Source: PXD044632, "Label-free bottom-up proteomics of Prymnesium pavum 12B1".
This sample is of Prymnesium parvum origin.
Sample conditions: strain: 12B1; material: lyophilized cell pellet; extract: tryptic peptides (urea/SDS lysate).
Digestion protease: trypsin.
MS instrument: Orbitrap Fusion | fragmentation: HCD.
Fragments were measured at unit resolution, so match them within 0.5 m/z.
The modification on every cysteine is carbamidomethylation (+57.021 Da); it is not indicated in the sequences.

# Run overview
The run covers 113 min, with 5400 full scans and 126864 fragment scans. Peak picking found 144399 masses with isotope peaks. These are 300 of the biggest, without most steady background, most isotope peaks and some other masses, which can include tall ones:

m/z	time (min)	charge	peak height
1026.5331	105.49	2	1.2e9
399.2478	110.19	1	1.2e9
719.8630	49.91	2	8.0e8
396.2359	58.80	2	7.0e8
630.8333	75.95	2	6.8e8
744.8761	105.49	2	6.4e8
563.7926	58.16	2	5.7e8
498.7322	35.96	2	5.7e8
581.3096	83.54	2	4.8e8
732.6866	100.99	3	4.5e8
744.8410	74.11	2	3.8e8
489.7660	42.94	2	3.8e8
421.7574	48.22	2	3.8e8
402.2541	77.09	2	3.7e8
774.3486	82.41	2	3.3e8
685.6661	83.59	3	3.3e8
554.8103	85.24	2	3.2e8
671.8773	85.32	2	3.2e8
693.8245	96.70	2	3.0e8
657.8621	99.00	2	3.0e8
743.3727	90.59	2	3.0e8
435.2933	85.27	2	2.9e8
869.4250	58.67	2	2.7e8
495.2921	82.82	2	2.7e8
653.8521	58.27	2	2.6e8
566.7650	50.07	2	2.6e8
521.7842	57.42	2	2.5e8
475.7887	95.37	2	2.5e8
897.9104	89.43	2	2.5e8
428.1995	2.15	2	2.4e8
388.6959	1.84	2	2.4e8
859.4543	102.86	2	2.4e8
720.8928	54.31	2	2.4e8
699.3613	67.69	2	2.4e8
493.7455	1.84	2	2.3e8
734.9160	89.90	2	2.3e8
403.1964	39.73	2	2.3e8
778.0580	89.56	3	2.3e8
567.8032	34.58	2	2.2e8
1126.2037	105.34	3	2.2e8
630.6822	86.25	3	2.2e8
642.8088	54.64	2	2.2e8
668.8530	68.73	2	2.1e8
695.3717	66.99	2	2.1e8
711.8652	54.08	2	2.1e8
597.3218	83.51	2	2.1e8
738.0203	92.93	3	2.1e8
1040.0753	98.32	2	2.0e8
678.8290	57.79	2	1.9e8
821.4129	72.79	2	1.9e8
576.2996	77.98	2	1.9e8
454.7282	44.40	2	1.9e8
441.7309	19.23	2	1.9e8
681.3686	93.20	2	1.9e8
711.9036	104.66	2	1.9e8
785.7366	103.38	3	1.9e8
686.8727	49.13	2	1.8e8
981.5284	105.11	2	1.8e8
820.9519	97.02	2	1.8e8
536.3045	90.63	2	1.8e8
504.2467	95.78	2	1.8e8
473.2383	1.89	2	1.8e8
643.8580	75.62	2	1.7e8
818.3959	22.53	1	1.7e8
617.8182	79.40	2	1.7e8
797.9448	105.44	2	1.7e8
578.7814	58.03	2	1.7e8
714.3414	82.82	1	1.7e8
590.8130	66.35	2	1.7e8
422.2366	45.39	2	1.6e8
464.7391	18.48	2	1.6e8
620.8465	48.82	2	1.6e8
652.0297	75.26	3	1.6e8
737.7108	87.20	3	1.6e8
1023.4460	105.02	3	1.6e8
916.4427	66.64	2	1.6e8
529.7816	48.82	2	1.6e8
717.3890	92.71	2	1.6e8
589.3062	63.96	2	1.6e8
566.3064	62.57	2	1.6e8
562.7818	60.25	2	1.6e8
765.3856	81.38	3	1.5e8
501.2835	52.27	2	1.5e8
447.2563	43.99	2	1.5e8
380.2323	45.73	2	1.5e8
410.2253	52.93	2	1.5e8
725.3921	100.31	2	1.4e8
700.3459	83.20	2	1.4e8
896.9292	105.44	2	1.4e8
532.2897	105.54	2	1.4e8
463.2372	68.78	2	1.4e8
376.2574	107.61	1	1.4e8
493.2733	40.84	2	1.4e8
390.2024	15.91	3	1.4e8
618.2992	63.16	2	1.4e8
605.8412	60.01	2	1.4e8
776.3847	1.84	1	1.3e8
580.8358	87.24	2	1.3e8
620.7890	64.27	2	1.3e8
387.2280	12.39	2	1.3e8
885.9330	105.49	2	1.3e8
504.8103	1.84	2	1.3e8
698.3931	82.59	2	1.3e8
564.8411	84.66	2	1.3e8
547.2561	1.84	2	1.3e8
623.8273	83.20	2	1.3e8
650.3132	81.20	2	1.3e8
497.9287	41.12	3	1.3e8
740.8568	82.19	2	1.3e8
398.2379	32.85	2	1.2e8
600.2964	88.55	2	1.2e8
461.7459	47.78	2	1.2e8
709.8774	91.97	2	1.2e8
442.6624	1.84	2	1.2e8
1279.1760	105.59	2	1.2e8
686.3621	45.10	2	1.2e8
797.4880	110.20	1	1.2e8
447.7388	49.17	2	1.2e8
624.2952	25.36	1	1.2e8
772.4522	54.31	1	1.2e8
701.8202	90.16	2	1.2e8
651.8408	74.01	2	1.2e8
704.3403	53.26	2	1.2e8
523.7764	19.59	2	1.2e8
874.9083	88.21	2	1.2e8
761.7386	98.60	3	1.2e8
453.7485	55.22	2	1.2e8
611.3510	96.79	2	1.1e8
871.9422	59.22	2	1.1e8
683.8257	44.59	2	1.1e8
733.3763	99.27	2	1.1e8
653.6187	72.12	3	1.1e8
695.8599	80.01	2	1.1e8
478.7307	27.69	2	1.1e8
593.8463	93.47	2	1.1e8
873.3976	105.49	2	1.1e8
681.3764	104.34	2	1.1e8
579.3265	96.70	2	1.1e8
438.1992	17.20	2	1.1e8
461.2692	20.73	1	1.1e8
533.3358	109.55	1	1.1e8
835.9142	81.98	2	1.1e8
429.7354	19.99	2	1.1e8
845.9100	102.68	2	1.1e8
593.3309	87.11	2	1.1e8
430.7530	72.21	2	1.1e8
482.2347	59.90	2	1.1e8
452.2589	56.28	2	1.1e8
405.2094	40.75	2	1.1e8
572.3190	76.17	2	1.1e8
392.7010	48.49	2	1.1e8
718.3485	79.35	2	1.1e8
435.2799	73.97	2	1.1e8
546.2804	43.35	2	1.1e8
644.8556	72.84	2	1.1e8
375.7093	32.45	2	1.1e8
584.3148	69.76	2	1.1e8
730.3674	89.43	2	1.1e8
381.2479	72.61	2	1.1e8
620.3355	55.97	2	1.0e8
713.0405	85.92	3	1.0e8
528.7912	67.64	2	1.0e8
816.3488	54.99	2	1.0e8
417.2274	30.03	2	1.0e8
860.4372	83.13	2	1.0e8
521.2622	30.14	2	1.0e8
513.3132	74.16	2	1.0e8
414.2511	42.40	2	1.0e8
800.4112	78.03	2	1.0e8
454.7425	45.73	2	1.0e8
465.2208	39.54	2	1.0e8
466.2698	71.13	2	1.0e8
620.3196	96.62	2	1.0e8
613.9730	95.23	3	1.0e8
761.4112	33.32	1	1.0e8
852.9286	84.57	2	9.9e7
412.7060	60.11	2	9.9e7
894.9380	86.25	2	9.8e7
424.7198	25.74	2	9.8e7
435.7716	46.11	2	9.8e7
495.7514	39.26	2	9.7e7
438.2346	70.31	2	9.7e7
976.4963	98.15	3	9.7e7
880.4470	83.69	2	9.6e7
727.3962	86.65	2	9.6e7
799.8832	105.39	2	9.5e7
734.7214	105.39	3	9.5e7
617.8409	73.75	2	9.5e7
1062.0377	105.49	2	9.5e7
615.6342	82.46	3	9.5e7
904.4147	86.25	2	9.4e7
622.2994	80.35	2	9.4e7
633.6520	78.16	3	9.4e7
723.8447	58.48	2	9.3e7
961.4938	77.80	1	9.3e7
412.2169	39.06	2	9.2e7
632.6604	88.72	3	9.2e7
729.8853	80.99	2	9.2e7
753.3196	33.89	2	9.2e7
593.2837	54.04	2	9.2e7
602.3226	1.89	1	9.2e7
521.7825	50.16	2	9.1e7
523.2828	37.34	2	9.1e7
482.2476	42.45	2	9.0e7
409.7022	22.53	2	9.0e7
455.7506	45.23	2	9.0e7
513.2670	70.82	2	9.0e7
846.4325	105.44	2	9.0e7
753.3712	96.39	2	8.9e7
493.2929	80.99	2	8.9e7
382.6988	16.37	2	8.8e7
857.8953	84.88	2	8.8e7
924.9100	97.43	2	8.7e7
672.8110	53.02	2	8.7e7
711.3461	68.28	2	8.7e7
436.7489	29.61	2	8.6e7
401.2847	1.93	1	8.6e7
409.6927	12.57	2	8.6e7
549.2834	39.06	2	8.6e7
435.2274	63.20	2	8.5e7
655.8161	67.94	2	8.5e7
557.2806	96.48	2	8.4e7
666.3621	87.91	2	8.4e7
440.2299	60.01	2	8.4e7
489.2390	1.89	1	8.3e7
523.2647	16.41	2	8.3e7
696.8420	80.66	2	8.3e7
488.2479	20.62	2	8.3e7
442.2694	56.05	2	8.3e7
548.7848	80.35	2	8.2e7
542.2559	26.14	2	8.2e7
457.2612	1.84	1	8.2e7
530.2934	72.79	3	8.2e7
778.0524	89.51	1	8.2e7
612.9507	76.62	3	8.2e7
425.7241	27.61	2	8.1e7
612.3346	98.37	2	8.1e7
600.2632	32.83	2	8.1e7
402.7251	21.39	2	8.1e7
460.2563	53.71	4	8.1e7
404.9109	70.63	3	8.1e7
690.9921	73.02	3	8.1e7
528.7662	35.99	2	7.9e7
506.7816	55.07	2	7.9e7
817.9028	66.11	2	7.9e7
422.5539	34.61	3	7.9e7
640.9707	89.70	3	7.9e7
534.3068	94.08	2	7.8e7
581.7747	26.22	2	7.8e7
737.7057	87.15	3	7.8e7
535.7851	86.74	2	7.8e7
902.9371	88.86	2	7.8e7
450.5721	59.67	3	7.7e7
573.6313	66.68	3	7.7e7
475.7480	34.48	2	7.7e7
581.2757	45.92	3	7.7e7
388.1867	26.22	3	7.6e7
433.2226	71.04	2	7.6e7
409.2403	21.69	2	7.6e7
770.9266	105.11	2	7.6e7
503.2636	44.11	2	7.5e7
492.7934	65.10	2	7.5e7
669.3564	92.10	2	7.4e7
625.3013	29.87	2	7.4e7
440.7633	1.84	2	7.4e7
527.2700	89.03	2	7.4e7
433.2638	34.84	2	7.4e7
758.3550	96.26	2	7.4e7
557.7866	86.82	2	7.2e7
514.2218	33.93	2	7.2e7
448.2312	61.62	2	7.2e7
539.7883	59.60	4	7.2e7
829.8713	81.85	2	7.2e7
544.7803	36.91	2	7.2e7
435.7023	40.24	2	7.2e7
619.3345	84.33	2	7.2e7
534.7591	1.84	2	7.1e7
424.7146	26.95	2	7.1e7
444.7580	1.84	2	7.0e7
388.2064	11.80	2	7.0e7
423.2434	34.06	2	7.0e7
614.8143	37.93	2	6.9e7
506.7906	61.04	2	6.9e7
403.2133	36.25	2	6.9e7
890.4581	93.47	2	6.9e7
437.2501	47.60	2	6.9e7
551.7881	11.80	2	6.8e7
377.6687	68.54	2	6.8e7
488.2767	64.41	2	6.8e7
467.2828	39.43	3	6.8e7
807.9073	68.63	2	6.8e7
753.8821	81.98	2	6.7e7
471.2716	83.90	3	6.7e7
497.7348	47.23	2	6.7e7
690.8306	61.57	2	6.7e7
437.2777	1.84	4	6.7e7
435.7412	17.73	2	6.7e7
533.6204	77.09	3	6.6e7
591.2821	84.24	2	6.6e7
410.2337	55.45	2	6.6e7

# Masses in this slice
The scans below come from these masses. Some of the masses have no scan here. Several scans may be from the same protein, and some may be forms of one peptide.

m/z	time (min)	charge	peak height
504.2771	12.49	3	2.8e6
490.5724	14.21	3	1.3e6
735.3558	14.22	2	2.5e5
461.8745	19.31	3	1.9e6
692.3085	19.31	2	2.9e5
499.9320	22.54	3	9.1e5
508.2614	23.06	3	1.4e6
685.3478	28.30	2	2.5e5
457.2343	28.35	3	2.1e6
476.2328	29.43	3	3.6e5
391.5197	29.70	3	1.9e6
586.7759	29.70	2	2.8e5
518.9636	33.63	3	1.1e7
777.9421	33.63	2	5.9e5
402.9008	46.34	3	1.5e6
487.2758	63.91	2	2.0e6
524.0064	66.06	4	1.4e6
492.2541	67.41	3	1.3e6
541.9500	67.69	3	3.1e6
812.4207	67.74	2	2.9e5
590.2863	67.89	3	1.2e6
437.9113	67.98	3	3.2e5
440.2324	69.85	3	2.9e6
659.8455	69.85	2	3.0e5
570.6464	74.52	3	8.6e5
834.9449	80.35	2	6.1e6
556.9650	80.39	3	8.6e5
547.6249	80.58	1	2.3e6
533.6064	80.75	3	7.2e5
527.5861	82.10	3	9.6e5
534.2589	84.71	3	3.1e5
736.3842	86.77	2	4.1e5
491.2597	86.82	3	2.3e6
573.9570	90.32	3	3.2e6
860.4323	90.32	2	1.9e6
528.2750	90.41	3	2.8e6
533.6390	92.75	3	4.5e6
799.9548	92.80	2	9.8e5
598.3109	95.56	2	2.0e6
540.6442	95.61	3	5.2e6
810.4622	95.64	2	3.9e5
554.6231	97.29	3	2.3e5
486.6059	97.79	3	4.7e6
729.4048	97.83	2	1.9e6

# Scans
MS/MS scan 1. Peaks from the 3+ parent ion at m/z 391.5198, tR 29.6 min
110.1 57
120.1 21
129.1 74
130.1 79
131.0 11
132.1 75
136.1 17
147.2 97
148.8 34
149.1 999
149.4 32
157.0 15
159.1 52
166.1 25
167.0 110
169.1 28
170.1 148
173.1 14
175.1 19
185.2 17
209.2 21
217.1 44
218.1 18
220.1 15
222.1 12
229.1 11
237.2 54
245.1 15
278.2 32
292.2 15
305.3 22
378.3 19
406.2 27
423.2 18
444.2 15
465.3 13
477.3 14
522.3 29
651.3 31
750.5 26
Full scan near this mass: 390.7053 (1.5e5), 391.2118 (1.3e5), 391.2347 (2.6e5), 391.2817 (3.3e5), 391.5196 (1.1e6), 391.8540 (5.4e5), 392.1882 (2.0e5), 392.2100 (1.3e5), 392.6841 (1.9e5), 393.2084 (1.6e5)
Assigned peaks: 147.2: y1, 305.3: y3, 750.5: y7, 129.1: y1-H2O, 130.1: y1-NH3, 110.1: immonium H
Peptide matches:
* WVHVEGCSAK | high, 90%
Protein: ADP-ribosylation factor-like protein 3 (AB1Y20_022692, A0AB34JJJ3)

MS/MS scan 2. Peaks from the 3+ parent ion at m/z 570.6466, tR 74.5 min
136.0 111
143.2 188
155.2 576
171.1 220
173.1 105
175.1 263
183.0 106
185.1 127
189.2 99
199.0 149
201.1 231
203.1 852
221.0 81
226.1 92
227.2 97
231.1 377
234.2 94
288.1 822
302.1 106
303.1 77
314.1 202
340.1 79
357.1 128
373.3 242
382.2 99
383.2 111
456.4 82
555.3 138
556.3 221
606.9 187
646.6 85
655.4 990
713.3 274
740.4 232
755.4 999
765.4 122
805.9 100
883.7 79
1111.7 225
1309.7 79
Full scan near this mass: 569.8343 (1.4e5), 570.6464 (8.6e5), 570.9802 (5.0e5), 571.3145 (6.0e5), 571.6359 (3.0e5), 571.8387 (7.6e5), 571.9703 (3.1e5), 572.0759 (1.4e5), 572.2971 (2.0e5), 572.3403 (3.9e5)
Assigned peaks: 175.1: y1, 755.4: y6, 883.7: y7, 1111.7: y10, 556.3: y10++, 606.9: y11++, 1309.7: y12, 655.4: y12++, 740.4: y14++, 805.9: y15++, 231.1: b2, 288.1: b3, 201.1: b4++, 713.3: b8, 357.1: b8++, 646.6: y12-H2O++, 383.2: b4-H2O, 203.1: a2, 373.3: a4
Peptide matches:
* VMGLPTGGNKPELLQR | very high, 99%
Protein: ribonuclease H (AB1Y20_023563, A0AB34JGM7)

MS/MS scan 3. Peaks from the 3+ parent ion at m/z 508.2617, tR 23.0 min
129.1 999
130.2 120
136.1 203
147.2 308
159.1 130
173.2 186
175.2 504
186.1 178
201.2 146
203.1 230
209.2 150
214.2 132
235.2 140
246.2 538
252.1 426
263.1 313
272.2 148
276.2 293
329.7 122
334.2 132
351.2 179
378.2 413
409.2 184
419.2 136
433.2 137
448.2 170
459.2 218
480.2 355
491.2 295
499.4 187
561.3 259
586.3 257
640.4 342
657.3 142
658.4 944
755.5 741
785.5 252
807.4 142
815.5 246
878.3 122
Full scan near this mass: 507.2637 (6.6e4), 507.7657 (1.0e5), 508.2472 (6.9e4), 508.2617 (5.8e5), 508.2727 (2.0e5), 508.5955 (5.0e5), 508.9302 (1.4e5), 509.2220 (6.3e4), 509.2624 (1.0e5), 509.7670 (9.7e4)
Assigned peaks: 175.2: y1, 246.2: y2, 448.2: y4, 561.3: y5, 658.4: y6, 329.7: y6++, 755.5: y7, 378.2: y7++, 252.1: b2, 351.2: b3, 480.2: b4, 640.4: b5, 433.2: b7++, 235.2: b2-NH3, 334.2: b3-NH3
Peptide matches:
* HNVECKPPLTTAR | very high, 99%
Protein: Lysine--tRNA ligase (AB1Y20_018299, A0AB34JPL7)

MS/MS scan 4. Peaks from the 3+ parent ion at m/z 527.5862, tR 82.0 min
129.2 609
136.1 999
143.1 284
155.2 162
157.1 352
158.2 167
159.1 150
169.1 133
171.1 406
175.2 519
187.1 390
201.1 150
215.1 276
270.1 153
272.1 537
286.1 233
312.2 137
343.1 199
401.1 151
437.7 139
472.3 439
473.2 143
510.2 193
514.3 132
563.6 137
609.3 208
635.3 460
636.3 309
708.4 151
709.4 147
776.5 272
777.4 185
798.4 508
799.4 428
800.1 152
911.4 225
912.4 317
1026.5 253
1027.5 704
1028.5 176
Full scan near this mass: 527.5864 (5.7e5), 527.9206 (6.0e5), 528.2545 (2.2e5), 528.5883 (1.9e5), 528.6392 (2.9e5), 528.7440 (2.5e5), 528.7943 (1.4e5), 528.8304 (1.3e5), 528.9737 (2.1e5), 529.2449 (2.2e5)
Assigned peaks: 175.2: y1, 312.2: y2, 472.3: y3, 635.3: y4, 798.4: y5, 911.4: y6, 1026.5: y7, 343.1: y7+++, 563.6: y8++, 171.1: b2, 270.1: b3, 143.1: a2, 157.1: y1-H2O or y2++, 136.1: immonium Y, 473.2: y3 13C
Peptide matches:
* LGVDAVDLYYCHR | very high, 99%
Protein: NADP-dependent oxidoreductase domain-containing protein (AB1Y20_016454, A0AB34IE80)

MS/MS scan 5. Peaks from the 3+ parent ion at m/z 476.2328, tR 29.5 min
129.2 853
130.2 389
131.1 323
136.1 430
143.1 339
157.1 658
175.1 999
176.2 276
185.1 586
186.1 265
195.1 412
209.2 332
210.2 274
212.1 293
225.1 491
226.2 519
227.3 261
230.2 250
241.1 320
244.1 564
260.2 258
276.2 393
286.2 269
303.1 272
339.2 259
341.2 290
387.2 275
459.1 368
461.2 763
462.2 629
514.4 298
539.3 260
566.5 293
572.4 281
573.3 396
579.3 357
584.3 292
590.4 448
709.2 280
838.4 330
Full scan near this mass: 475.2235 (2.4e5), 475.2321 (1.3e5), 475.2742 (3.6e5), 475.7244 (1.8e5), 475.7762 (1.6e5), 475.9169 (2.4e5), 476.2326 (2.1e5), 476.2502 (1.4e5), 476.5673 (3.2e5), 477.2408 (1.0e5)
Assigned peaks: no ion series assigned
Peptide matches: not identified

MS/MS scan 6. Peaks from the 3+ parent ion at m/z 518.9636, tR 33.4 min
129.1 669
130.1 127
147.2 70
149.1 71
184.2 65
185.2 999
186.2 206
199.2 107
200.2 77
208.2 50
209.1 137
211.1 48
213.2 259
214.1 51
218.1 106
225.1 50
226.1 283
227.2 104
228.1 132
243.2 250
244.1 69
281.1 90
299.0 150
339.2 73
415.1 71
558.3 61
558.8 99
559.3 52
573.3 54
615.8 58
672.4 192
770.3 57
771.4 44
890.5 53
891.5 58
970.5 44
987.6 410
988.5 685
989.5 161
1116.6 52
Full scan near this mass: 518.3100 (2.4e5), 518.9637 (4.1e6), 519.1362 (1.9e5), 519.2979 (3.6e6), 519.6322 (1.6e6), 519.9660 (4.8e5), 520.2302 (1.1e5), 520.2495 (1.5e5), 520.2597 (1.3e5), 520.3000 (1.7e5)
Assigned peaks: 147.2: y1, 218.1: y2, 573.3: y5, 890.5: y8, 987.6: y9, 558.3: y10++, 213.2: b2, 129.1: y1-H2O, 970.5: y9-NH3, 185.2: a2
Peptide matches:
* VIINKPSTEQQVAK | very high, 99%
Protein: Peptidase M24 domain-containing protein (AB1Y20_009655, A0AB34K0Z8)

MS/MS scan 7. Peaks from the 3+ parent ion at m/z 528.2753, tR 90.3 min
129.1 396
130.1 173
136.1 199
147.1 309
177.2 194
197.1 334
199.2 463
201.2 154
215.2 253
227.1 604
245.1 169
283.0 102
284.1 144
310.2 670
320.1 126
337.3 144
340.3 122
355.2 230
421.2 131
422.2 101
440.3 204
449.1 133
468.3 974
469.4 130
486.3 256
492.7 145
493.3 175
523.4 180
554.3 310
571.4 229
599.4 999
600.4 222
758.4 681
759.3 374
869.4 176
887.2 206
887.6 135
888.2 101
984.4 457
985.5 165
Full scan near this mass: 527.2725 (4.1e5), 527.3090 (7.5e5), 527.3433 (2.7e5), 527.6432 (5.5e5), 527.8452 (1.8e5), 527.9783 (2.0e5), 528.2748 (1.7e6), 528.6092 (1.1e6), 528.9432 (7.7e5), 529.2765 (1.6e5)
Assigned peaks: 147.1: y1, 310.2: y2, 554.3: y4, 758.4: y6, 887.2: y7, 984.4: y8, 492.7: y8++, 355.2: b3, 468.3: b4, 599.4: b5, 129.1: y1-H2O, 421.2: y3-H2O, 337.3: b3-H2O, 136.1: immonium Y, 469.4: b4 13C, 600.4: b5 13C, 759.3: y6 13C, 985.5: y8 13C
Peptide matches:
* KLLLMPEGFDEYK | very high, 99%
Protein: GST N-terminal domain-containing protein (AB1Y20_001968, A0AB34J7R3)

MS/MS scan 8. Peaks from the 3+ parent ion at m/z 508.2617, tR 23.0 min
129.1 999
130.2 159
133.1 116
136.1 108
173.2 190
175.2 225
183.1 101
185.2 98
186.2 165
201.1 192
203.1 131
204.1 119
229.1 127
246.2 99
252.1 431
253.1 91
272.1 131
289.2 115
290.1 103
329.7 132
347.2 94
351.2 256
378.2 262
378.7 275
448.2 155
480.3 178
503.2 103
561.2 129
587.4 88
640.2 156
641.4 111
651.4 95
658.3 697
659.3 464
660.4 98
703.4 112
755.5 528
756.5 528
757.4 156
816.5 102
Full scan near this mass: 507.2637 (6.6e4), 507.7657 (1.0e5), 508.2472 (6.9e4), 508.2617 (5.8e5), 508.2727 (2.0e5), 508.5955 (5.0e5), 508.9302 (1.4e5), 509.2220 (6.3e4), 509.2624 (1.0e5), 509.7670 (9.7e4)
Same precursor as scan 3 and at about the same time. Shared peaks include that scan's y1, y2, y4, y5, y6, y6++, y7 and y7++.
Assigned peaks: 175.2: y1, 246.2: y2, 347.2: y3, 448.2: y4, 561.2: y5, 658.3: y6, 329.7: y6++, 755.5: y7, 378.2: y7++, 252.1: b2, 351.2: b3, 480.3: b4, 640.2: b5, 229.1: y2-NH3
Peptide matches:
* HNVECKPPLTTAR | very high, 99%
Protein: Lysine--tRNA ligase (AB1Y20_018299, A0AB34JPL7)

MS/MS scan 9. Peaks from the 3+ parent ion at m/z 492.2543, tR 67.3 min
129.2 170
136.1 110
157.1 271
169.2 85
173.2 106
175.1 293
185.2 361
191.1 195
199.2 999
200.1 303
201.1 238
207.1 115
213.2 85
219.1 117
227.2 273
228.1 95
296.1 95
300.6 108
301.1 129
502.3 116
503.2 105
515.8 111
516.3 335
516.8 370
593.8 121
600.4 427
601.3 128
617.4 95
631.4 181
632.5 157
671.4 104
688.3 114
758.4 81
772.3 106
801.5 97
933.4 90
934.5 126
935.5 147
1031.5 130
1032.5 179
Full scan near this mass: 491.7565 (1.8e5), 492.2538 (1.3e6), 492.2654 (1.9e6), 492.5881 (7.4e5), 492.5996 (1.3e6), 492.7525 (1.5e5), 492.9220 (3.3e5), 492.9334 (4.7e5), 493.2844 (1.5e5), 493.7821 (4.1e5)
Assigned peaks: 600.4: b7, 301.1: b7++, 933.4: b10, 1032.5: b11, 516.8: b11++, 129.2: y1-H2O, 227.2: y2-NH3, 169.2: b2-H2O, 601.3: b7 13C
Peptide matches:
* EGASGVVFADVAQPK | low, 40%
Protein: Uncharacterized protein (AB1Y20_014507, A0AB34IDH2), if the peptide is right

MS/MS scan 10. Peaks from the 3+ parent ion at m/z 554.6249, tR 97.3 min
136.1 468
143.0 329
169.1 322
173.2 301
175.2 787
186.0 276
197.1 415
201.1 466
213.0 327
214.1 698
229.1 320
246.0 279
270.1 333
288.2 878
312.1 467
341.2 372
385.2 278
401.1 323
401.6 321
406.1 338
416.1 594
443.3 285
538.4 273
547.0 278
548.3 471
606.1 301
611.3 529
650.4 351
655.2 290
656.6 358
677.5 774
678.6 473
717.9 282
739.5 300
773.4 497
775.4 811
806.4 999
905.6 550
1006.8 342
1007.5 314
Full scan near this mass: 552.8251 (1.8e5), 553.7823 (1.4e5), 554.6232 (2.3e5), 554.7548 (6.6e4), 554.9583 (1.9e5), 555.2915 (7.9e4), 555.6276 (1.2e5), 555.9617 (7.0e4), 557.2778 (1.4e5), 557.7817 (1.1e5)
Assigned peaks: 175.2: y1, 288.2: y2, 548.3: y4, 677.5: y5, 806.4: y6, 905.6: y7, 214.1: b2, 186.0: a2
Peptide matches:
* VNFSHATVEEFLLR | very high, 99%
Protein: Pyruvate kinase (AB1Y20_016276, A0AB34IEQ0)

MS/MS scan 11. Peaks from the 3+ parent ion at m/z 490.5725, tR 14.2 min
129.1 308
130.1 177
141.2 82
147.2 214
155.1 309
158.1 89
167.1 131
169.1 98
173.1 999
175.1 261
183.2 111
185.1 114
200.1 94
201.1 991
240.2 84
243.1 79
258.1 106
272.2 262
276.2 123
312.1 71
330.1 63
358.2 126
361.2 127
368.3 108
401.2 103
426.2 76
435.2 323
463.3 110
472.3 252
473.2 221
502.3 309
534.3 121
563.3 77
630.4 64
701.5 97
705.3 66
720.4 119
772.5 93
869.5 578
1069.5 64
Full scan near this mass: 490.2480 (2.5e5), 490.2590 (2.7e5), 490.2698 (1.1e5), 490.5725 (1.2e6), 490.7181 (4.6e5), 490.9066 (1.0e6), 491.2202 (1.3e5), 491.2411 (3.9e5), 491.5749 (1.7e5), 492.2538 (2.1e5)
Assigned peaks: 147.2: y1, 276.2: y2, 502.3: y4, 630.4: y5, 701.5: y6, 772.5: y7, 869.5: y8, 435.2: y8++, 1069.5: y10, 201.1: b2, 272.2: b3, 401.2: b4, 472.3: b5, 129.1: y1-H2O, 426.2: y8-H2O++, 183.2: b2-H2O, 173.1: a2, 258.1: y2-H2O or y7+++
Peptide matches:
* AEAEAEPAAKPEEK | very high, 99%
Protein: RRM domain-containing protein (AB1Y20_020853, A0AB34JYM3)

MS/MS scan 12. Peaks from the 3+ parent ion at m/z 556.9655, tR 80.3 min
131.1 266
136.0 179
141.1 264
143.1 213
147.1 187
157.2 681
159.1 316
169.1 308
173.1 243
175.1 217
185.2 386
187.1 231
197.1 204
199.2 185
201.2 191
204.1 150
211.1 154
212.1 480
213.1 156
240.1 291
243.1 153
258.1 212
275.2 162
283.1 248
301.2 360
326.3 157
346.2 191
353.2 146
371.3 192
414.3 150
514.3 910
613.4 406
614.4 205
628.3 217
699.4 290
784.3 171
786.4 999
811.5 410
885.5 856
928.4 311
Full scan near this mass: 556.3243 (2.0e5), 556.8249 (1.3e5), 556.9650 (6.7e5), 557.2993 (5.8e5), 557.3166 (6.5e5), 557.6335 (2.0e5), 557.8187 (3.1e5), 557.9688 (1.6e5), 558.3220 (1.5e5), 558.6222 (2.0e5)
Assigned peaks: 147.1: y1, 204.1: y2, 275.2: y3, 346.2: y4, 514.3: y6, 628.3: y7, 699.4: y8, 786.4: y9, 885.5: y10, 159.1: b2, 301.2: b4, 414.3: b5, 784.3: b8, 187.1: y2-NH3, 141.1: b2-H2O, 212.1: b3-H2O, 283.1: b4-H2O, 131.1: a2, 258.1: y3-NH3 or y6++
Peptide matches:
* GTAAIEQIVSANPAAAGK | very high, 99%
Protein: Protochlorophyllide reductase (AB1Y20_013584, A0AB34IG08)

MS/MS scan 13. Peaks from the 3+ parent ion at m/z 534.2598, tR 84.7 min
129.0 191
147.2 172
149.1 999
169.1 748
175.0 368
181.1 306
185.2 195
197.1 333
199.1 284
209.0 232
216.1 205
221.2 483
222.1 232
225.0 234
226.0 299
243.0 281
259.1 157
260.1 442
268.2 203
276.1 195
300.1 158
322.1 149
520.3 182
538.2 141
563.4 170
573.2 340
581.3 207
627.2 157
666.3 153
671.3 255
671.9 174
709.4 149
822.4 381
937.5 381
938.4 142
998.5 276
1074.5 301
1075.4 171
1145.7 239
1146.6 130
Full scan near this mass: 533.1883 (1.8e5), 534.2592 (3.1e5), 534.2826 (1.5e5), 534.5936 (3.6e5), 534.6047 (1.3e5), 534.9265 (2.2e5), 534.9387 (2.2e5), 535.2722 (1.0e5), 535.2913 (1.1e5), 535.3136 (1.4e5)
Assigned peaks: 175.0: y1, 322.1: y2, 581.3: y4, 709.4: y5, 822.4: y6, 937.5: y7, 1074.5: y8, 538.2: y8++, 1145.7: y9, 573.2: y9++, 671.3: y11++, 260.1: b2, 243.0: b2-NH3, 938.4: y7 13C, 1075.4: y8 13C, 1146.6: y9 13C
Peptide matches:
* MQPVAHDLQQMFR | very high, 99%
Protein: Nucleotide-diphospho-sugar transferase domain-containing protein (AB1Y20_010837, A0AB34ISM5)

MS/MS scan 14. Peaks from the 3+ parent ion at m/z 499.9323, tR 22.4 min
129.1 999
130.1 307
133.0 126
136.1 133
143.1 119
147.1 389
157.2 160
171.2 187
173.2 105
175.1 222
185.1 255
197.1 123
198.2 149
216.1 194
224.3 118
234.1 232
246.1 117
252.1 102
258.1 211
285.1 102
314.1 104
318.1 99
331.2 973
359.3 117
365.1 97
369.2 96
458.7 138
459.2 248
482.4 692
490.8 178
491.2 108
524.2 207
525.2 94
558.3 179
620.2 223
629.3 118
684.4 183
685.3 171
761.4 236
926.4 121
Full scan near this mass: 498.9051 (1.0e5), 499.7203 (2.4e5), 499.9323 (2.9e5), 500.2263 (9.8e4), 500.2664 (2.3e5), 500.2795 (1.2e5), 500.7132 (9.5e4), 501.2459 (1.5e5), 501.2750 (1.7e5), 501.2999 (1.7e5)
Assigned peaks: 147.1: y1, 234.1: y2, 331.2: y3, 761.4: y7, 629.3: y12++, 157.2: b3++, 369.2: b7++, 129.1: y1-H2O, 216.1: y2-H2O, 314.1: y3-NH3
Peptide matches:
* KLAESAHTSEIPSK | very high, 99%
Protein: Uncharacterized protein (AB1Y20_011073, A0AB34IPF2)

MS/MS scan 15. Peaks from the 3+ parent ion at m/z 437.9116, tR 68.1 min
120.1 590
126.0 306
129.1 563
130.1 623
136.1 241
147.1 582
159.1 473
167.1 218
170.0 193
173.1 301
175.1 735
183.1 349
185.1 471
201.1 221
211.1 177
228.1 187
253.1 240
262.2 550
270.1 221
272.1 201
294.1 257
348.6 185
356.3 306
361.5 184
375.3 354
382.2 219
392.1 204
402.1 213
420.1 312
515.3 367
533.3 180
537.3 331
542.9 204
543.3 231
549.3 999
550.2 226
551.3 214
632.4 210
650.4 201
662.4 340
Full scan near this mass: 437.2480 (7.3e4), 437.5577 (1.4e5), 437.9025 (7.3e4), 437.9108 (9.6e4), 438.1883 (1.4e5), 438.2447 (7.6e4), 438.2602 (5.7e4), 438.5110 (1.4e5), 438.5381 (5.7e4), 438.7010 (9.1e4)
Assigned peaks: 147.1: y1, 262.2: y2, 375.3: y3, 549.3: y5, 662.4: y6, 294.1: b3, 537.3: b6, 650.4: b7, 382.2: b8++, 632.4: b7-H2O, 129.1: a2 or y1-H2O, 550.2: y5 13C
Peptide matches:
* VGHGVSILSSLDK | very high, 98%
Protein: glutaminase (AB1Y20_004803, A0AB34IZC1)

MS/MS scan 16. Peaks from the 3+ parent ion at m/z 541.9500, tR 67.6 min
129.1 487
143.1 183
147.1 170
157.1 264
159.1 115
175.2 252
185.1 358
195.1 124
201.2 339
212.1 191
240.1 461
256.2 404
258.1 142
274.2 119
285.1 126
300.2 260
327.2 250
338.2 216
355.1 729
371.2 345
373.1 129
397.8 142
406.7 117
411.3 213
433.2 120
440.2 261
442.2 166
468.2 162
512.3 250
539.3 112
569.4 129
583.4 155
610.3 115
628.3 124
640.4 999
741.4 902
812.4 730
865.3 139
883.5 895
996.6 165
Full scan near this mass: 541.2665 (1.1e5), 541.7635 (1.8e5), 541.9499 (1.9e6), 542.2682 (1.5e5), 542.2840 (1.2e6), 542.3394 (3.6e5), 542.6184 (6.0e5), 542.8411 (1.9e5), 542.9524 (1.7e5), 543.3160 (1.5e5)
Assigned peaks: 175.2: y1, 274.2: y2, 411.3: y3, 512.3: y4, 583.4: y5, 640.4: y6, 996.6: y10, 258.1: b2, 373.1: b3, 628.3: b6, 157.1: y1-H2O, 256.2: y2-H2O, 240.1: b2-H2O, 355.1: b3-H2O, 468.2: b4-H2O, 539.3: b5-H2O, 610.3: b6-H2O, 371.2: y7++ or b7++, 397.8: b8-H2O++ or y8-H2O++, 406.7: y8++ or b8++, 433.2: b9-H2O++ or y9-H2O++, 442.2: b9++ or y9++, 741.4: y7 or b7, 812.4: y8 or b8, 883.5: y9 or b9
Peptide matches:
* EQDIAAIAATGATHVR | very high, 99%
Protein: Glycoside hydrolase family 5 domain-containing protein (AB1Y20_007968, A0AB34IT18)

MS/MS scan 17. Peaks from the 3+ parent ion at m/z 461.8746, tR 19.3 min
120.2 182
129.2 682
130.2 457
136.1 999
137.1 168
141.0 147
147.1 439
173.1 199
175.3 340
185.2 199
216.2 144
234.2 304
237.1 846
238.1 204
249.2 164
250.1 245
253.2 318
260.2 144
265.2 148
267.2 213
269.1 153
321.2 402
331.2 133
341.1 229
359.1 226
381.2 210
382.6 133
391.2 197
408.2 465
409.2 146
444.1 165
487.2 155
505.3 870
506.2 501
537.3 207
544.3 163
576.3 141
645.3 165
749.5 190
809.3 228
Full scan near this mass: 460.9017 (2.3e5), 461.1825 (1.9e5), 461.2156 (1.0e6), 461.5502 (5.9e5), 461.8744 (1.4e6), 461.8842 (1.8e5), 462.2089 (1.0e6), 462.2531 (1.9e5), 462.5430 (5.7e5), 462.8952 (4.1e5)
Assigned peaks: 147.1: y1, 234.2: y2, 321.2: y3, 408.2: y4, 505.3: y5, 253.2: y5++, 576.3: y6, 265.2: b2, 645.3: b5, 129.2: y1-H2O, 216.2: y2-H2O, 391.2: y4-NH3, 237.1: a2, 136.1: immonium Y, 409.2: y4 13C
Peptide matches:
* TYEHNYAPSSSK | very high, 99%
Protein: Uncharacterized protein (AB1Y20_011073, A0AB34IPF2)

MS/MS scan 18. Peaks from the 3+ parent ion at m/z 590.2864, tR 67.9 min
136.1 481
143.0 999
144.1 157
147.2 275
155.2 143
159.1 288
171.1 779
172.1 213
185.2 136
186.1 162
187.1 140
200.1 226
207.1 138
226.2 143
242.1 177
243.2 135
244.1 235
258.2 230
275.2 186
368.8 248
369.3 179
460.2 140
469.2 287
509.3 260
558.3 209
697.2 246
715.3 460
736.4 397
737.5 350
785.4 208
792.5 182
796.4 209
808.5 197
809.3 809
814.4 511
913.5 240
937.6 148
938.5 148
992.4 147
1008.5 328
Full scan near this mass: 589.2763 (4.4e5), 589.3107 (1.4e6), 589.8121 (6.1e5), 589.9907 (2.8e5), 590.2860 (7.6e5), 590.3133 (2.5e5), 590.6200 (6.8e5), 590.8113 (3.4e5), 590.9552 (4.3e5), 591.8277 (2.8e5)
Assigned peaks: no ion series assigned
Peptide matches: none found

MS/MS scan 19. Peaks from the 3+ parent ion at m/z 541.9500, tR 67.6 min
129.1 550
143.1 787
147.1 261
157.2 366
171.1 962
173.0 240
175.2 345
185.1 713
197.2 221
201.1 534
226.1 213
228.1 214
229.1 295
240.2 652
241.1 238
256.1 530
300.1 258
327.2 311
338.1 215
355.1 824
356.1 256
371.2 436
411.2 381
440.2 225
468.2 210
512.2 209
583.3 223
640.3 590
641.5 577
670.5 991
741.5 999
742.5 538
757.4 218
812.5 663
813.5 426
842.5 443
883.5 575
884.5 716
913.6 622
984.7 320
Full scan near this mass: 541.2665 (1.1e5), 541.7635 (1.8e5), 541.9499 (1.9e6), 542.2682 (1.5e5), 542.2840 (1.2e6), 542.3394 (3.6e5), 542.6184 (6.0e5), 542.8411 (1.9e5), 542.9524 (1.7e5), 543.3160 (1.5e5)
Same precursor as scan 16 and at about the same time. Recurring here: scan 16's y1, y3, y5 and y6.
Assigned peaks: 175.2: y1, 411.2: y3, 583.3: y5, 640.3: y6, 741.5: y7, 984.7: b10, 157.2: y1-H2O, 468.2: b4-H2O, 512.2: y4 or b11-H2O++, 812.5: y8 or b8, 883.5: b9 or y9, 742.5: y7 13C
Peptide matches:
* EQDIAAIAATGATHVR | very high, 99%
Protein: Glycoside hydrolase family 5 domain-containing protein (AB1Y20_007968, A0AB34IT18)

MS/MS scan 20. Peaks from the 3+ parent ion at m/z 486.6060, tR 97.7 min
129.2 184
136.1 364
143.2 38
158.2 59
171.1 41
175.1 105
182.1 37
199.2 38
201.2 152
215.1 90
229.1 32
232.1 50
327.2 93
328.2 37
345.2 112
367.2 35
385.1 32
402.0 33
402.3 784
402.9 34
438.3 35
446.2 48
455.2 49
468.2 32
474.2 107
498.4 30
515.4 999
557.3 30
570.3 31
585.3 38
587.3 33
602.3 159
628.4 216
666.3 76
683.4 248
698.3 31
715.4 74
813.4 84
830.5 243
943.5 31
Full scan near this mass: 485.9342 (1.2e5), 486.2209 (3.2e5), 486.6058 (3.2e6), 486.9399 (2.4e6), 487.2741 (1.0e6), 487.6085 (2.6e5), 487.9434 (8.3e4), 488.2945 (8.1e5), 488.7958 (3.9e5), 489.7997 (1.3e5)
Assigned peaks: 175.1: y1, 232.1: y2, 345.2: y3, 402.3: y4, 515.4: y5, 628.4: y6, 229.1: b2, 683.4: b6, 830.5: b7, 943.5: b8, 557.3: b10++, 158.2: y1-NH3, 215.1: y2-NH3, 327.2: y3-H2O, 498.4: y5-NH3, 666.3: b6-NH3, 813.4: b7-NH3, 201.2: a2
Peptide matches:
* DIKPDNFLIGLGR | very high, 99%
Protein: non-specific serine/threonine protein kinase (AB1Y20_011094, A0AB34ILM8)

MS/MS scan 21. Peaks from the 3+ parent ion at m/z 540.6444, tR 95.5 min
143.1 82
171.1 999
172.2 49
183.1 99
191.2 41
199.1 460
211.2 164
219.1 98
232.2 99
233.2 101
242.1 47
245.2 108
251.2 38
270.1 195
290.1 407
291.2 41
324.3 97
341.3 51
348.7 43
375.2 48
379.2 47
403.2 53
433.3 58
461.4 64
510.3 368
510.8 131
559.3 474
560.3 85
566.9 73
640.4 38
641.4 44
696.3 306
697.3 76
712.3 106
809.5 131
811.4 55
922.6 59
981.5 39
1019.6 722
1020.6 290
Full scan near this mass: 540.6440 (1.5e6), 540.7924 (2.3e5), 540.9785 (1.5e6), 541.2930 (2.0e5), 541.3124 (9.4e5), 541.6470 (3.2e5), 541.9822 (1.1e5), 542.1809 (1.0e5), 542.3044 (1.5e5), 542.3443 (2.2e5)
Assigned peaks: 232.2: y2, 559.3: y5, 696.3: y6, 348.7: y6++, 809.5: y7, 922.6: y8, 1019.6: y9, 510.3: y9++, 566.9: y10++, 640.4: y11++, 199.1: b2, 270.1: b3, 341.3: b4, 171.1: a2, 242.1: a3, 560.3: y5 13C, 697.3: y6 13C, 1020.6: y9 13C
Peptide matches:
* VVAAFLPLLHPTEGR | very high, 99%
Protein: Protochlorophyllide reductase (AB1Y20_013584, A0AB34IG08)

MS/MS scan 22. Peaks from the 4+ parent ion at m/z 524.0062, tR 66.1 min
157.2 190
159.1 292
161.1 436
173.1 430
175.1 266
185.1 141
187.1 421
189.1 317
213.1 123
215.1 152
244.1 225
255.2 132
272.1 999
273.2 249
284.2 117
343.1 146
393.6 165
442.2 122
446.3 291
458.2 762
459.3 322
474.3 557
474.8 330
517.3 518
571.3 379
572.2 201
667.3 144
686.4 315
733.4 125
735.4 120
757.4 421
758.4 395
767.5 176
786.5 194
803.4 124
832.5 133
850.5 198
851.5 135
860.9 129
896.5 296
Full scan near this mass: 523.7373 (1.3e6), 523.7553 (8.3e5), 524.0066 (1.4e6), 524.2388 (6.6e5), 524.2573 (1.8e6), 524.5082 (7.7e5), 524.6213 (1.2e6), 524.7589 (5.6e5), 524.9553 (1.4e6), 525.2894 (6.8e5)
Assigned peaks: 175.1: y1, 173.1: y3++, 446.3: y4, 517.3: y5, 767.5: y7, 896.5: y8, 667.3: y11++, 803.4: y14++, 860.9: y15++, 189.1: b2, 157.2: y1-H2O, 215.1: y2-NH3, 284.2: b3-H2O, 161.1: a2, 159.1: immonium W
Peptide matches:
* TSIADGNTWNHEHIATLGR | very high, 99%
Protein: dolichyl-diphosphooligosaccharide--protein glycotransferase (AB1Y20_013171, A0AB34IKS8)

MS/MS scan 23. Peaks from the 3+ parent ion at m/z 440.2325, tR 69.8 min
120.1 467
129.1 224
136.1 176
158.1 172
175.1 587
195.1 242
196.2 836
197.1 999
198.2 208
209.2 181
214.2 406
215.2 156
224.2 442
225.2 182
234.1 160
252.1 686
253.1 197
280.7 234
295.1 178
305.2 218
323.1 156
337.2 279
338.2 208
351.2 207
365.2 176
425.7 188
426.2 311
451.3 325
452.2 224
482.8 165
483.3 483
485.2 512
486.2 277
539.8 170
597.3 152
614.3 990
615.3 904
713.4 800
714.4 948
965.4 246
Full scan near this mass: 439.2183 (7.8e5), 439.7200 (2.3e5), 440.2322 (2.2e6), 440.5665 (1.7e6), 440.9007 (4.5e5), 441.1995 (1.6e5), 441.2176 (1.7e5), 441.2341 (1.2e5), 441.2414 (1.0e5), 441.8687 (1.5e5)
Assigned peaks: 175.1: y1, 485.2: y3, 614.3: y4, 713.4: y5, 426.2: y6++, 482.8: y8++, 158.1: y1-NH3, 305.2: y2-NH3, 597.3: y4-NH3, 224.2: b2-H2O, 337.2: b3-H2O, 214.2: a2, 120.1: immonium F, 136.1: immonium Y
Peptide matches:
* QLLGGHVEYFR | very high, 99%
Protein: Phospho-2-dehydro-3-deoxyheptonate aldolase (AB1Y20_015825, A0AB34K1K0)

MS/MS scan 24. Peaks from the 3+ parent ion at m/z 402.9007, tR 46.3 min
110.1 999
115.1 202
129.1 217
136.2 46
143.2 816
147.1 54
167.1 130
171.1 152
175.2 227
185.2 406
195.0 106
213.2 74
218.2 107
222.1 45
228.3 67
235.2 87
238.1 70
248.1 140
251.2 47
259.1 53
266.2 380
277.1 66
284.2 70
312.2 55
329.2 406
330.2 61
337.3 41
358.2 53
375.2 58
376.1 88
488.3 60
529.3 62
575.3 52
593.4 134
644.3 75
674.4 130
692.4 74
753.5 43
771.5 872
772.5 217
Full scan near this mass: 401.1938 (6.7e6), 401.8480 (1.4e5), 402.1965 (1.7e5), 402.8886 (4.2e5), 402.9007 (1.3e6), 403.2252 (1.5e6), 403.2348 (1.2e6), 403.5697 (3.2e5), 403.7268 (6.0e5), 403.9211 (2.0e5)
Assigned peaks: 175.2: y1, 375.2: y3, 488.3: y4, 674.4: y6, 771.5: y7, 171.1: b2, 358.2: y3-NH3, 753.5: y7-H2O, 143.2: a2, 110.1: immonium H, 772.5: y7 13C
Peptide matches:
* AVAGHPSVISLR | low, 45%
Protein: Protein kinase domain-containing protein (AB1Y20_020894, A0AB34JYU0), if the peptide is right

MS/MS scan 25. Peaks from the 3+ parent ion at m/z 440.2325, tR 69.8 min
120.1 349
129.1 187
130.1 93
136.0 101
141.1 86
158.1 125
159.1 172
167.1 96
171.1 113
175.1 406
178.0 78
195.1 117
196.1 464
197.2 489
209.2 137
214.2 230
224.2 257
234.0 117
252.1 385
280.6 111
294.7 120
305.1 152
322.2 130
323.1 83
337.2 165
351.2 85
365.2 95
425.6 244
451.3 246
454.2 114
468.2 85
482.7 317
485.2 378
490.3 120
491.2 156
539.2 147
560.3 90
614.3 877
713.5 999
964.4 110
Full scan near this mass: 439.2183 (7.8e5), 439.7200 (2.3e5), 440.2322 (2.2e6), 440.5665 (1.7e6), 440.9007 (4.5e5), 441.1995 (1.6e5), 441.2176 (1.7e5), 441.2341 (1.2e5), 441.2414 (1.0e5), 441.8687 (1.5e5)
Same precursor as scan 23 and at about the same time. The peaks in common include that scan's y1, y3, y4, y5 and y8++.
Assigned peaks: 175.1: y1, 322.2: y2, 485.2: y3, 614.3: y4, 713.5: y5, 425.6: y6++, 454.2: y7++, 964.4: y8, 482.7: y8++, 539.2: y9++, 178.0: b3++, 158.1: y1-NH3, 305.1: y2-NH3, 468.2: y3-NH3, 224.2: b2-H2O, 337.2: b3-H2O, 451.3: b5-H2O, 294.7: b6-H2O++, 490.3: b9-H2O++, 214.2: a2, 120.1: immonium F, 136.0: immonium Y
Peptide matches:
* QLLGGHVEYFR | very high, 99%
Protein: Phospho-2-dehydro-3-deoxyheptonate aldolase (AB1Y20_015825, A0AB34K1K0)

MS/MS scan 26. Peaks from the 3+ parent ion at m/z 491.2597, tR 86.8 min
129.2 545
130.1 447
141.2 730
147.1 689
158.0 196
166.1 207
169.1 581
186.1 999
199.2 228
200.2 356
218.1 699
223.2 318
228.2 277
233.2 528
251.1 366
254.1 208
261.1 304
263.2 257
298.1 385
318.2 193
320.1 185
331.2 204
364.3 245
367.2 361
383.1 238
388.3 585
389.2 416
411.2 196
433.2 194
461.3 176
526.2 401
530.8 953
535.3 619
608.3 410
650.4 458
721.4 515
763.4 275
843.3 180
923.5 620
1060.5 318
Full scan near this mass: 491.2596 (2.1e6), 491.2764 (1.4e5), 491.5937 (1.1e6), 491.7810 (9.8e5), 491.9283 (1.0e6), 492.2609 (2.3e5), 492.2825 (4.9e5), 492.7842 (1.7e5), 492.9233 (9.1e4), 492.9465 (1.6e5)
Assigned peaks: 147.1: y1, 218.1: y2, 331.2: y3, 166.1: y3++, 388.3: y4, 535.3: y5, 650.4: y6, 763.4: y7, 923.5: y8, 1060.5: y9, 530.8: y9++, 186.1: b2, 129.2: y1-H2O, 200.2: y2-H2O, 169.1: b2-NH3, 158.0: a2
Peptide matches:
* ANLIHCIDFGLAK | very high, 99%
Protein: non-specific serine/threonine protein kinase (AB1Y20_011094, A0AB34ILM8)

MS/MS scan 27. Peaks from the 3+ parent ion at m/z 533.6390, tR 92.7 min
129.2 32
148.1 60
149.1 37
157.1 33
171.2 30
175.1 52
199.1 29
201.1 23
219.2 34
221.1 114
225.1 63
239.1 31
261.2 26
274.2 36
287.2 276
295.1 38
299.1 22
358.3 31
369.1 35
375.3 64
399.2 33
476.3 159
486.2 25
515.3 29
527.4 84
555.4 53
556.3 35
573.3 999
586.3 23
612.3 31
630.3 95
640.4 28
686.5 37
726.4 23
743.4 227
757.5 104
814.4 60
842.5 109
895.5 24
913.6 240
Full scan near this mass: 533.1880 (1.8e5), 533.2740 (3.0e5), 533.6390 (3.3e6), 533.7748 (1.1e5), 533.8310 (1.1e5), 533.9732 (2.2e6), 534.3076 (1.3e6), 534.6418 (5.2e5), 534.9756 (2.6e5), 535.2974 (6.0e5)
Assigned peaks: 175.1: y1, 375.3: y3, 476.3: y4, 573.3: y5, 287.2: y5++, 686.5: y6, 757.5: y7, 274.2: b3, 515.3: b5, 630.3: b6, 743.4: b7, 842.5: b8, 913.6: b9, 157.1: y1-H2O, 358.3: y3-NH3, 555.4: y5-H2O, 369.1: b4-H2O, 612.3: b6-H2O, 895.5: b9-H2O
Peptide matches:
* DGTLKDIVAIPTSIR | very high, 99%
Protein: ribose-5-phosphate isomerase (AB1Y20_023085, A0AB34JFN7)

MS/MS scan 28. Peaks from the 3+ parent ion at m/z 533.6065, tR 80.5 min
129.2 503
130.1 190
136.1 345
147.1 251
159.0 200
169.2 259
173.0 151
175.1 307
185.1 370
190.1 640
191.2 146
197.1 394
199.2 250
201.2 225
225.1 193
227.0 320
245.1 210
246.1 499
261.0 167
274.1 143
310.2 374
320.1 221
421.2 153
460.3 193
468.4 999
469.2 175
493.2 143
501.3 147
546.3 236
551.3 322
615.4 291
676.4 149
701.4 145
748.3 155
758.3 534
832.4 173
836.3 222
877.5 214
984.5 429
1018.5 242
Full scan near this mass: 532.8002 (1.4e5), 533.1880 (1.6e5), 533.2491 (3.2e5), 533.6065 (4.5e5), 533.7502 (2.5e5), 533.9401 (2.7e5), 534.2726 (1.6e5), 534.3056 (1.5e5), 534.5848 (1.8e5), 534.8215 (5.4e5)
Relative to scan 7, the neutral mass is about 15.99 Da heavier. Shared peaks include that scan's b4, y1, y2, y6, y8 and y8++. Shifted by that mass: that scan's b5 to 615.4.
Assigned peaks: 147.1: y1, 310.2: y2, 701.4: y5, 758.3: y6, 984.5: y8, 493.2: y8++, 468.4: b4, 615.4: b5, 129.2: y1-H2O, 225.1: b2-NH3, 421.2: y3-H2O or b7++, 136.1: immonium Y, 469.2: b4 13C
Peptide matches:
* KLLLM(+15.99)PEGFDEYK | very high, 99%
Protein: GST N-terminal domain-containing protein (AB1Y20_001968, A0AB34J7R3)

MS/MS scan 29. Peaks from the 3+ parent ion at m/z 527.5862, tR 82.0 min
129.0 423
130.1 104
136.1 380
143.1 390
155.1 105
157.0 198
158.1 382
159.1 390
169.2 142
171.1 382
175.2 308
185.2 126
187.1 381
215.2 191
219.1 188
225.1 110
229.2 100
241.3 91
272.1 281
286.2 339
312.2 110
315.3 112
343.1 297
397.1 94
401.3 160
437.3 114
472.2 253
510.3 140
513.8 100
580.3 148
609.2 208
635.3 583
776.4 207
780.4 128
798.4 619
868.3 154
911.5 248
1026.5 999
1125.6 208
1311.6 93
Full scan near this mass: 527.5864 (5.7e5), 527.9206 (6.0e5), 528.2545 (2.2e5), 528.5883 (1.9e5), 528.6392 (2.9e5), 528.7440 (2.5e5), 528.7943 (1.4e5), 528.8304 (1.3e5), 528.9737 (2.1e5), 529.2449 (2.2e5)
The same precursor as scan 4 and at about the same time. The peaks in common include that scan's y1, y2, y3, y4, y5, y6, y7 and y7+++.
Assigned peaks: 175.2: y1, 312.2: y2, 472.2: y3, 635.3: y4, 798.4: y5, 911.5: y6, 1026.5: y7, 513.8: y7++, 343.1: y7+++, 1125.6: y8, 1311.6: y10, 171.1: b2, 158.1: y1-NH3, 780.4: y5-H2O, 143.1: a2, 136.1: immonium Y
Peptide matches:
* LGVDAVDLYYCHR | very high, 99%
Protein: NADP-dependent oxidoreductase domain-containing protein (AB1Y20_016454, A0AB34IE80)

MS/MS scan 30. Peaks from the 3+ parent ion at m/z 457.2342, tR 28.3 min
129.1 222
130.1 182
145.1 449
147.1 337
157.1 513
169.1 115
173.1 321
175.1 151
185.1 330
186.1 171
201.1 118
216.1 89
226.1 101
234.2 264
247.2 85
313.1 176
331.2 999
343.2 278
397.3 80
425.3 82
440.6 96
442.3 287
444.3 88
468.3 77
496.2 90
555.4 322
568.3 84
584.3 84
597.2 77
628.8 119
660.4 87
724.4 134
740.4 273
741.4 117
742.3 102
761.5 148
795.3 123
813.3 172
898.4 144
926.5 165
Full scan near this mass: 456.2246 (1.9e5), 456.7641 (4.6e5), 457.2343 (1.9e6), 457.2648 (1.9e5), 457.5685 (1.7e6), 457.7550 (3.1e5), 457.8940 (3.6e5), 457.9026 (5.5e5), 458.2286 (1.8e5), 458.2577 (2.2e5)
Against scan 14, the neutral mass is about 128.09 Da lighter. Shared peaks include that scan's y1, y2, y3, y7 and y12++.
Assigned peaks: 147.1: y1, 234.2: y2, 331.2: y3, 444.3: y4, 660.4: y6, 761.5: y7, 898.4: y8, 628.8: y12++, 185.1: b2, 926.5: b9, 129.1: y1-H2O, 216.1: y2-H2O, 313.1: y3-H2O, 555.4: y5-H2O, 584.3: y11-H2O++, 157.1: a2
Peptide matches:
* LAESAHTSEIPSK | very high, 99%
Protein: Uncharacterized protein (AB1Y20_011073, A0AB34IPF2)

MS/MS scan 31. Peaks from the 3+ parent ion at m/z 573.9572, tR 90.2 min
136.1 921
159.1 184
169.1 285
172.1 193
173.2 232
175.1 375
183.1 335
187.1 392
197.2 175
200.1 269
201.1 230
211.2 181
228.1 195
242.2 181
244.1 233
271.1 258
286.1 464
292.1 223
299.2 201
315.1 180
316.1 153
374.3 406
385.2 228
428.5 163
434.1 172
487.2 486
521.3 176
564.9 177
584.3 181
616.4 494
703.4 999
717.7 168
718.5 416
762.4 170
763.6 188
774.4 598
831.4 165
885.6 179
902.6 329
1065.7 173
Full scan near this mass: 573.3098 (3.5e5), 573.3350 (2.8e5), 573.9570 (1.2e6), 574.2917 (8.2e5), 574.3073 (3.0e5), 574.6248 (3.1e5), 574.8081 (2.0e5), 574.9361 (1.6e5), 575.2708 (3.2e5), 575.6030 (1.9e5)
Assigned peaks: 175.1: y1, 374.3: y3, 487.2: y4, 244.1: y4++, 616.4: y5, 703.4: y6, 774.4: y7, 902.6: y8, 1065.7: y9, 187.1: b2, 286.1: b3, 385.2: b4, 584.3: b6, 169.1: b2-H2O, 159.1: a2, 136.1: immonium Y
Peptide matches:
* ADVVQAAYQASELAQR | very high, 99%
Protein: Peptidase M24 domain-containing protein (AB1Y20_009655, A0AB34K0Z8)

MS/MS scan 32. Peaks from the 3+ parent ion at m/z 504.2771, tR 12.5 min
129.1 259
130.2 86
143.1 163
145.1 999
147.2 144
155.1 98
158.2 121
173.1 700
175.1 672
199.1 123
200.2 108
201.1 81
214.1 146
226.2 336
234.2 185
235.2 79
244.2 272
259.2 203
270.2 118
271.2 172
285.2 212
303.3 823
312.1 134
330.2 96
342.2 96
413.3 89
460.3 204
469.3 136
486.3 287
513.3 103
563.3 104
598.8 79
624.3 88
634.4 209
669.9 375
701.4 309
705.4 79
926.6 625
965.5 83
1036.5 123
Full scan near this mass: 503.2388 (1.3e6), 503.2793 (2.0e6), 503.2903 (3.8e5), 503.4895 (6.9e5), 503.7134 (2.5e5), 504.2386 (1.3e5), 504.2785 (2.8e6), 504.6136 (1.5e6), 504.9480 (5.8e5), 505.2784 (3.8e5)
Assigned peaks: 175.1: y1, 303.3: y2, 259.2: y4++, 701.4: y6, 926.6: y8, 563.3: y10++, 598.8: y11++, 634.4: y12++, 669.9: y13++, 705.4: y14++, 173.1: b2, 244.2: b3, 285.2: y2-H2O, 155.1: b2-H2O, 226.2: b3-H2O, 145.1: a2, 158.2: y1-NH3 or b4++
Peptide matches:
* TAAAAAQPKPSVDKR | high, 90%
Protein: Uncharacterized protein (AB1Y20_011073, A0AB34IPF2)

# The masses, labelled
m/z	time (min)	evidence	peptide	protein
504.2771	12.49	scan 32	TAAAAAQPKPSVDKR	Uncharacterized protein (A0AB34IPF2)
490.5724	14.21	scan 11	AEAEAEPAAKPEEK	RRM domain-containing protein (A0AB34JYM3)
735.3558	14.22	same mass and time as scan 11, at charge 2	AEAEAEPAAKPEEK	RRM domain-containing protein (A0AB34JYM3)
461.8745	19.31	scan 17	TYEHNYAPSSSK	Uncharacterized protein (A0AB34IPF2)
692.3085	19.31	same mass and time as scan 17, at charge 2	TYEHNYAPSSSK	Uncharacterized protein (A0AB34IPF2)
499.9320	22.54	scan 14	KLAESAHTSEIPSK	Uncharacterized protein (A0AB34IPF2)
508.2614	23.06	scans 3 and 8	HNVECKPPLTTAR	Lysine--tRNA ligase (A0AB34JPL7)
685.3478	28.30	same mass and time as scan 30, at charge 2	LAESAHTSEIPSK	Uncharacterized protein (A0AB34IPF2)
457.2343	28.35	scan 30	LAESAHTSEIPSK	Uncharacterized protein (A0AB34IPF2)
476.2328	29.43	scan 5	not assigned	-
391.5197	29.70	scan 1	WVHVEGCSAK	ADP-ribosylation factor-like protein 3 (A0AB34JJJ3)
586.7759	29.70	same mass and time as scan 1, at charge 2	WVHVEGCSAK	ADP-ribosylation factor-like protein 3 (A0AB34JJJ3)
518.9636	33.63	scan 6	VIINKPSTEQQVAK	Peptidase M24 domain-containing protein (A0AB34K0Z8)
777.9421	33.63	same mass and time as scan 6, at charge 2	VIINKPSTEQQVAK	Peptidase M24 domain-containing protein (A0AB34K0Z8)
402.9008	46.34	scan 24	AVAGHPSVISLR (only a guess)	Protein kinase domain-containing protein (A0AB34JYU0), if the peptide is right
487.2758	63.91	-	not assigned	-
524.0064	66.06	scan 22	TSIADGNTWNHEHIATLGR	dolichyl-diphosphooligosaccharide--protein glycotransferase (A0AB34IKS8)
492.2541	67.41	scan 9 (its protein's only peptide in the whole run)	EGASGVVFADVAQPK (only a guess)	Uncharacterized protein (A0AB34IDH2), if the peptide is right (rests on one peptide)
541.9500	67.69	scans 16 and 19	EQDIAAIAATGATHVR	Glycoside hydrolase family 5 domain-containing protein (A0AB34IT18)
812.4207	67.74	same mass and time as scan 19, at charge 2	EQDIAAIAATGATHVR	Glycoside hydrolase family 5 domain-containing protein (A0AB34IT18)
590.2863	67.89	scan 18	not assigned	-
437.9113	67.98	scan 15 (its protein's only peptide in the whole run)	VGHGVSILSSLDK	glutaminase (A0AB34IZC1) (rests on one peptide)
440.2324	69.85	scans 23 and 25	QLLGGHVEYFR	Phospho-2-dehydro-3-deoxyheptonate aldolase (A0AB34K1K0)
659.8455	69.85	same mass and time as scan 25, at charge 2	QLLGGHVEYFR	Phospho-2-dehydro-3-deoxyheptonate aldolase (A0AB34K1K0)
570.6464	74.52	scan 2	VMGLPTGGNKPELLQR	ribonuclease H (A0AB34JGM7)
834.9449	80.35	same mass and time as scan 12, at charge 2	GTAAIEQIVSANPAAAGK	Protochlorophyllide reductase (A0AB34IG08)
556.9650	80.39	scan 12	GTAAIEQIVSANPAAAGK	Protochlorophyllide reductase (A0AB34IG08)
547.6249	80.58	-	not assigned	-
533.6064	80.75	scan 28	KLLLM(+15.99)PEGFDEYK	GST N-terminal domain-containing protein (A0AB34J7R3)
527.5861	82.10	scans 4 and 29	LGVDAVDLYYCHR	NADP-dependent oxidoreductase domain-containing protein (A0AB34IE80)
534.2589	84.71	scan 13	MQPVAHDLQQMFR	Nucleotide-diphospho-sugar transferase domain-containing protein (A0AB34ISM5)
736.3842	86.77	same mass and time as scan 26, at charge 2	ANLIHCIDFGLAK	non-specific serine/threonine protein kinase (A0AB34ILM8)
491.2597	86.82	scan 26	ANLIHCIDFGLAK	non-specific serine/threonine protein kinase (A0AB34ILM8)
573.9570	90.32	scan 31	ADVVQAAYQASELAQR	Peptidase M24 domain-containing protein (A0AB34K0Z8)
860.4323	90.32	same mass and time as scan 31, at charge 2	ADVVQAAYQASELAQR	Peptidase M24 domain-containing protein (A0AB34K0Z8)
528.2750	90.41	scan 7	KLLLMPEGFDEYK	GST N-terminal domain-containing protein (A0AB34J7R3)
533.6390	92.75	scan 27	DGTLKDIVAIPTSIR	ribose-5-phosphate isomerase (A0AB34JFN7)
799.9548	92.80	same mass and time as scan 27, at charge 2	DGTLKDIVAIPTSIR	ribose-5-phosphate isomerase (A0AB34JFN7)
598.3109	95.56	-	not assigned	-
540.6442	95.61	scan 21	VVAAFLPLLHPTEGR	Protochlorophyllide reductase (A0AB34IG08)
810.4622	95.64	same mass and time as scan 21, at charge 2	VVAAFLPLLHPTEGR	Protochlorophyllide reductase (A0AB34IG08)
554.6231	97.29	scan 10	VNFSHATVEEFLLR	Pyruvate kinase (A0AB34IEQ0)
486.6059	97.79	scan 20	DIKPDNFLIGLGR	non-specific serine/threonine protein kinase (A0AB34ILM8)
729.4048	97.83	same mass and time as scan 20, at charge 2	DIKPDNFLIGLGR	non-specific serine/threonine protein kinase (A0AB34ILM8)

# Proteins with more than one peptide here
- Scans 6 and 31: 2 peptides of Peptidase M24 domain-containing protein (AB1Y20_009655, A0AB34K0Z8). These scans cover residues 161-176 and 221-234 of its 404 residues.
- Scans 12 and 21: 2 peptides of Protochlorophyllide reductase (AB1Y20_013584, A0AB34IG08). These scans cover residues 25-42 and 103-117 of its 266 residues.
- Scans 14, 17, 30 and 32: 4 peptides of Uncharacterized protein (AB1Y20_011073, A0AB34IPF2). These scans cover residues 473-486, 987-1001 and 2009-2020 of its 2023 residues.
- Scans 20 and 26: 2 peptides of non-specific serine/threonine protein kinase (AB1Y20_011094, A0AB34ILM8). These scans cover residues 131-143 and 145-157 of its 317 residues.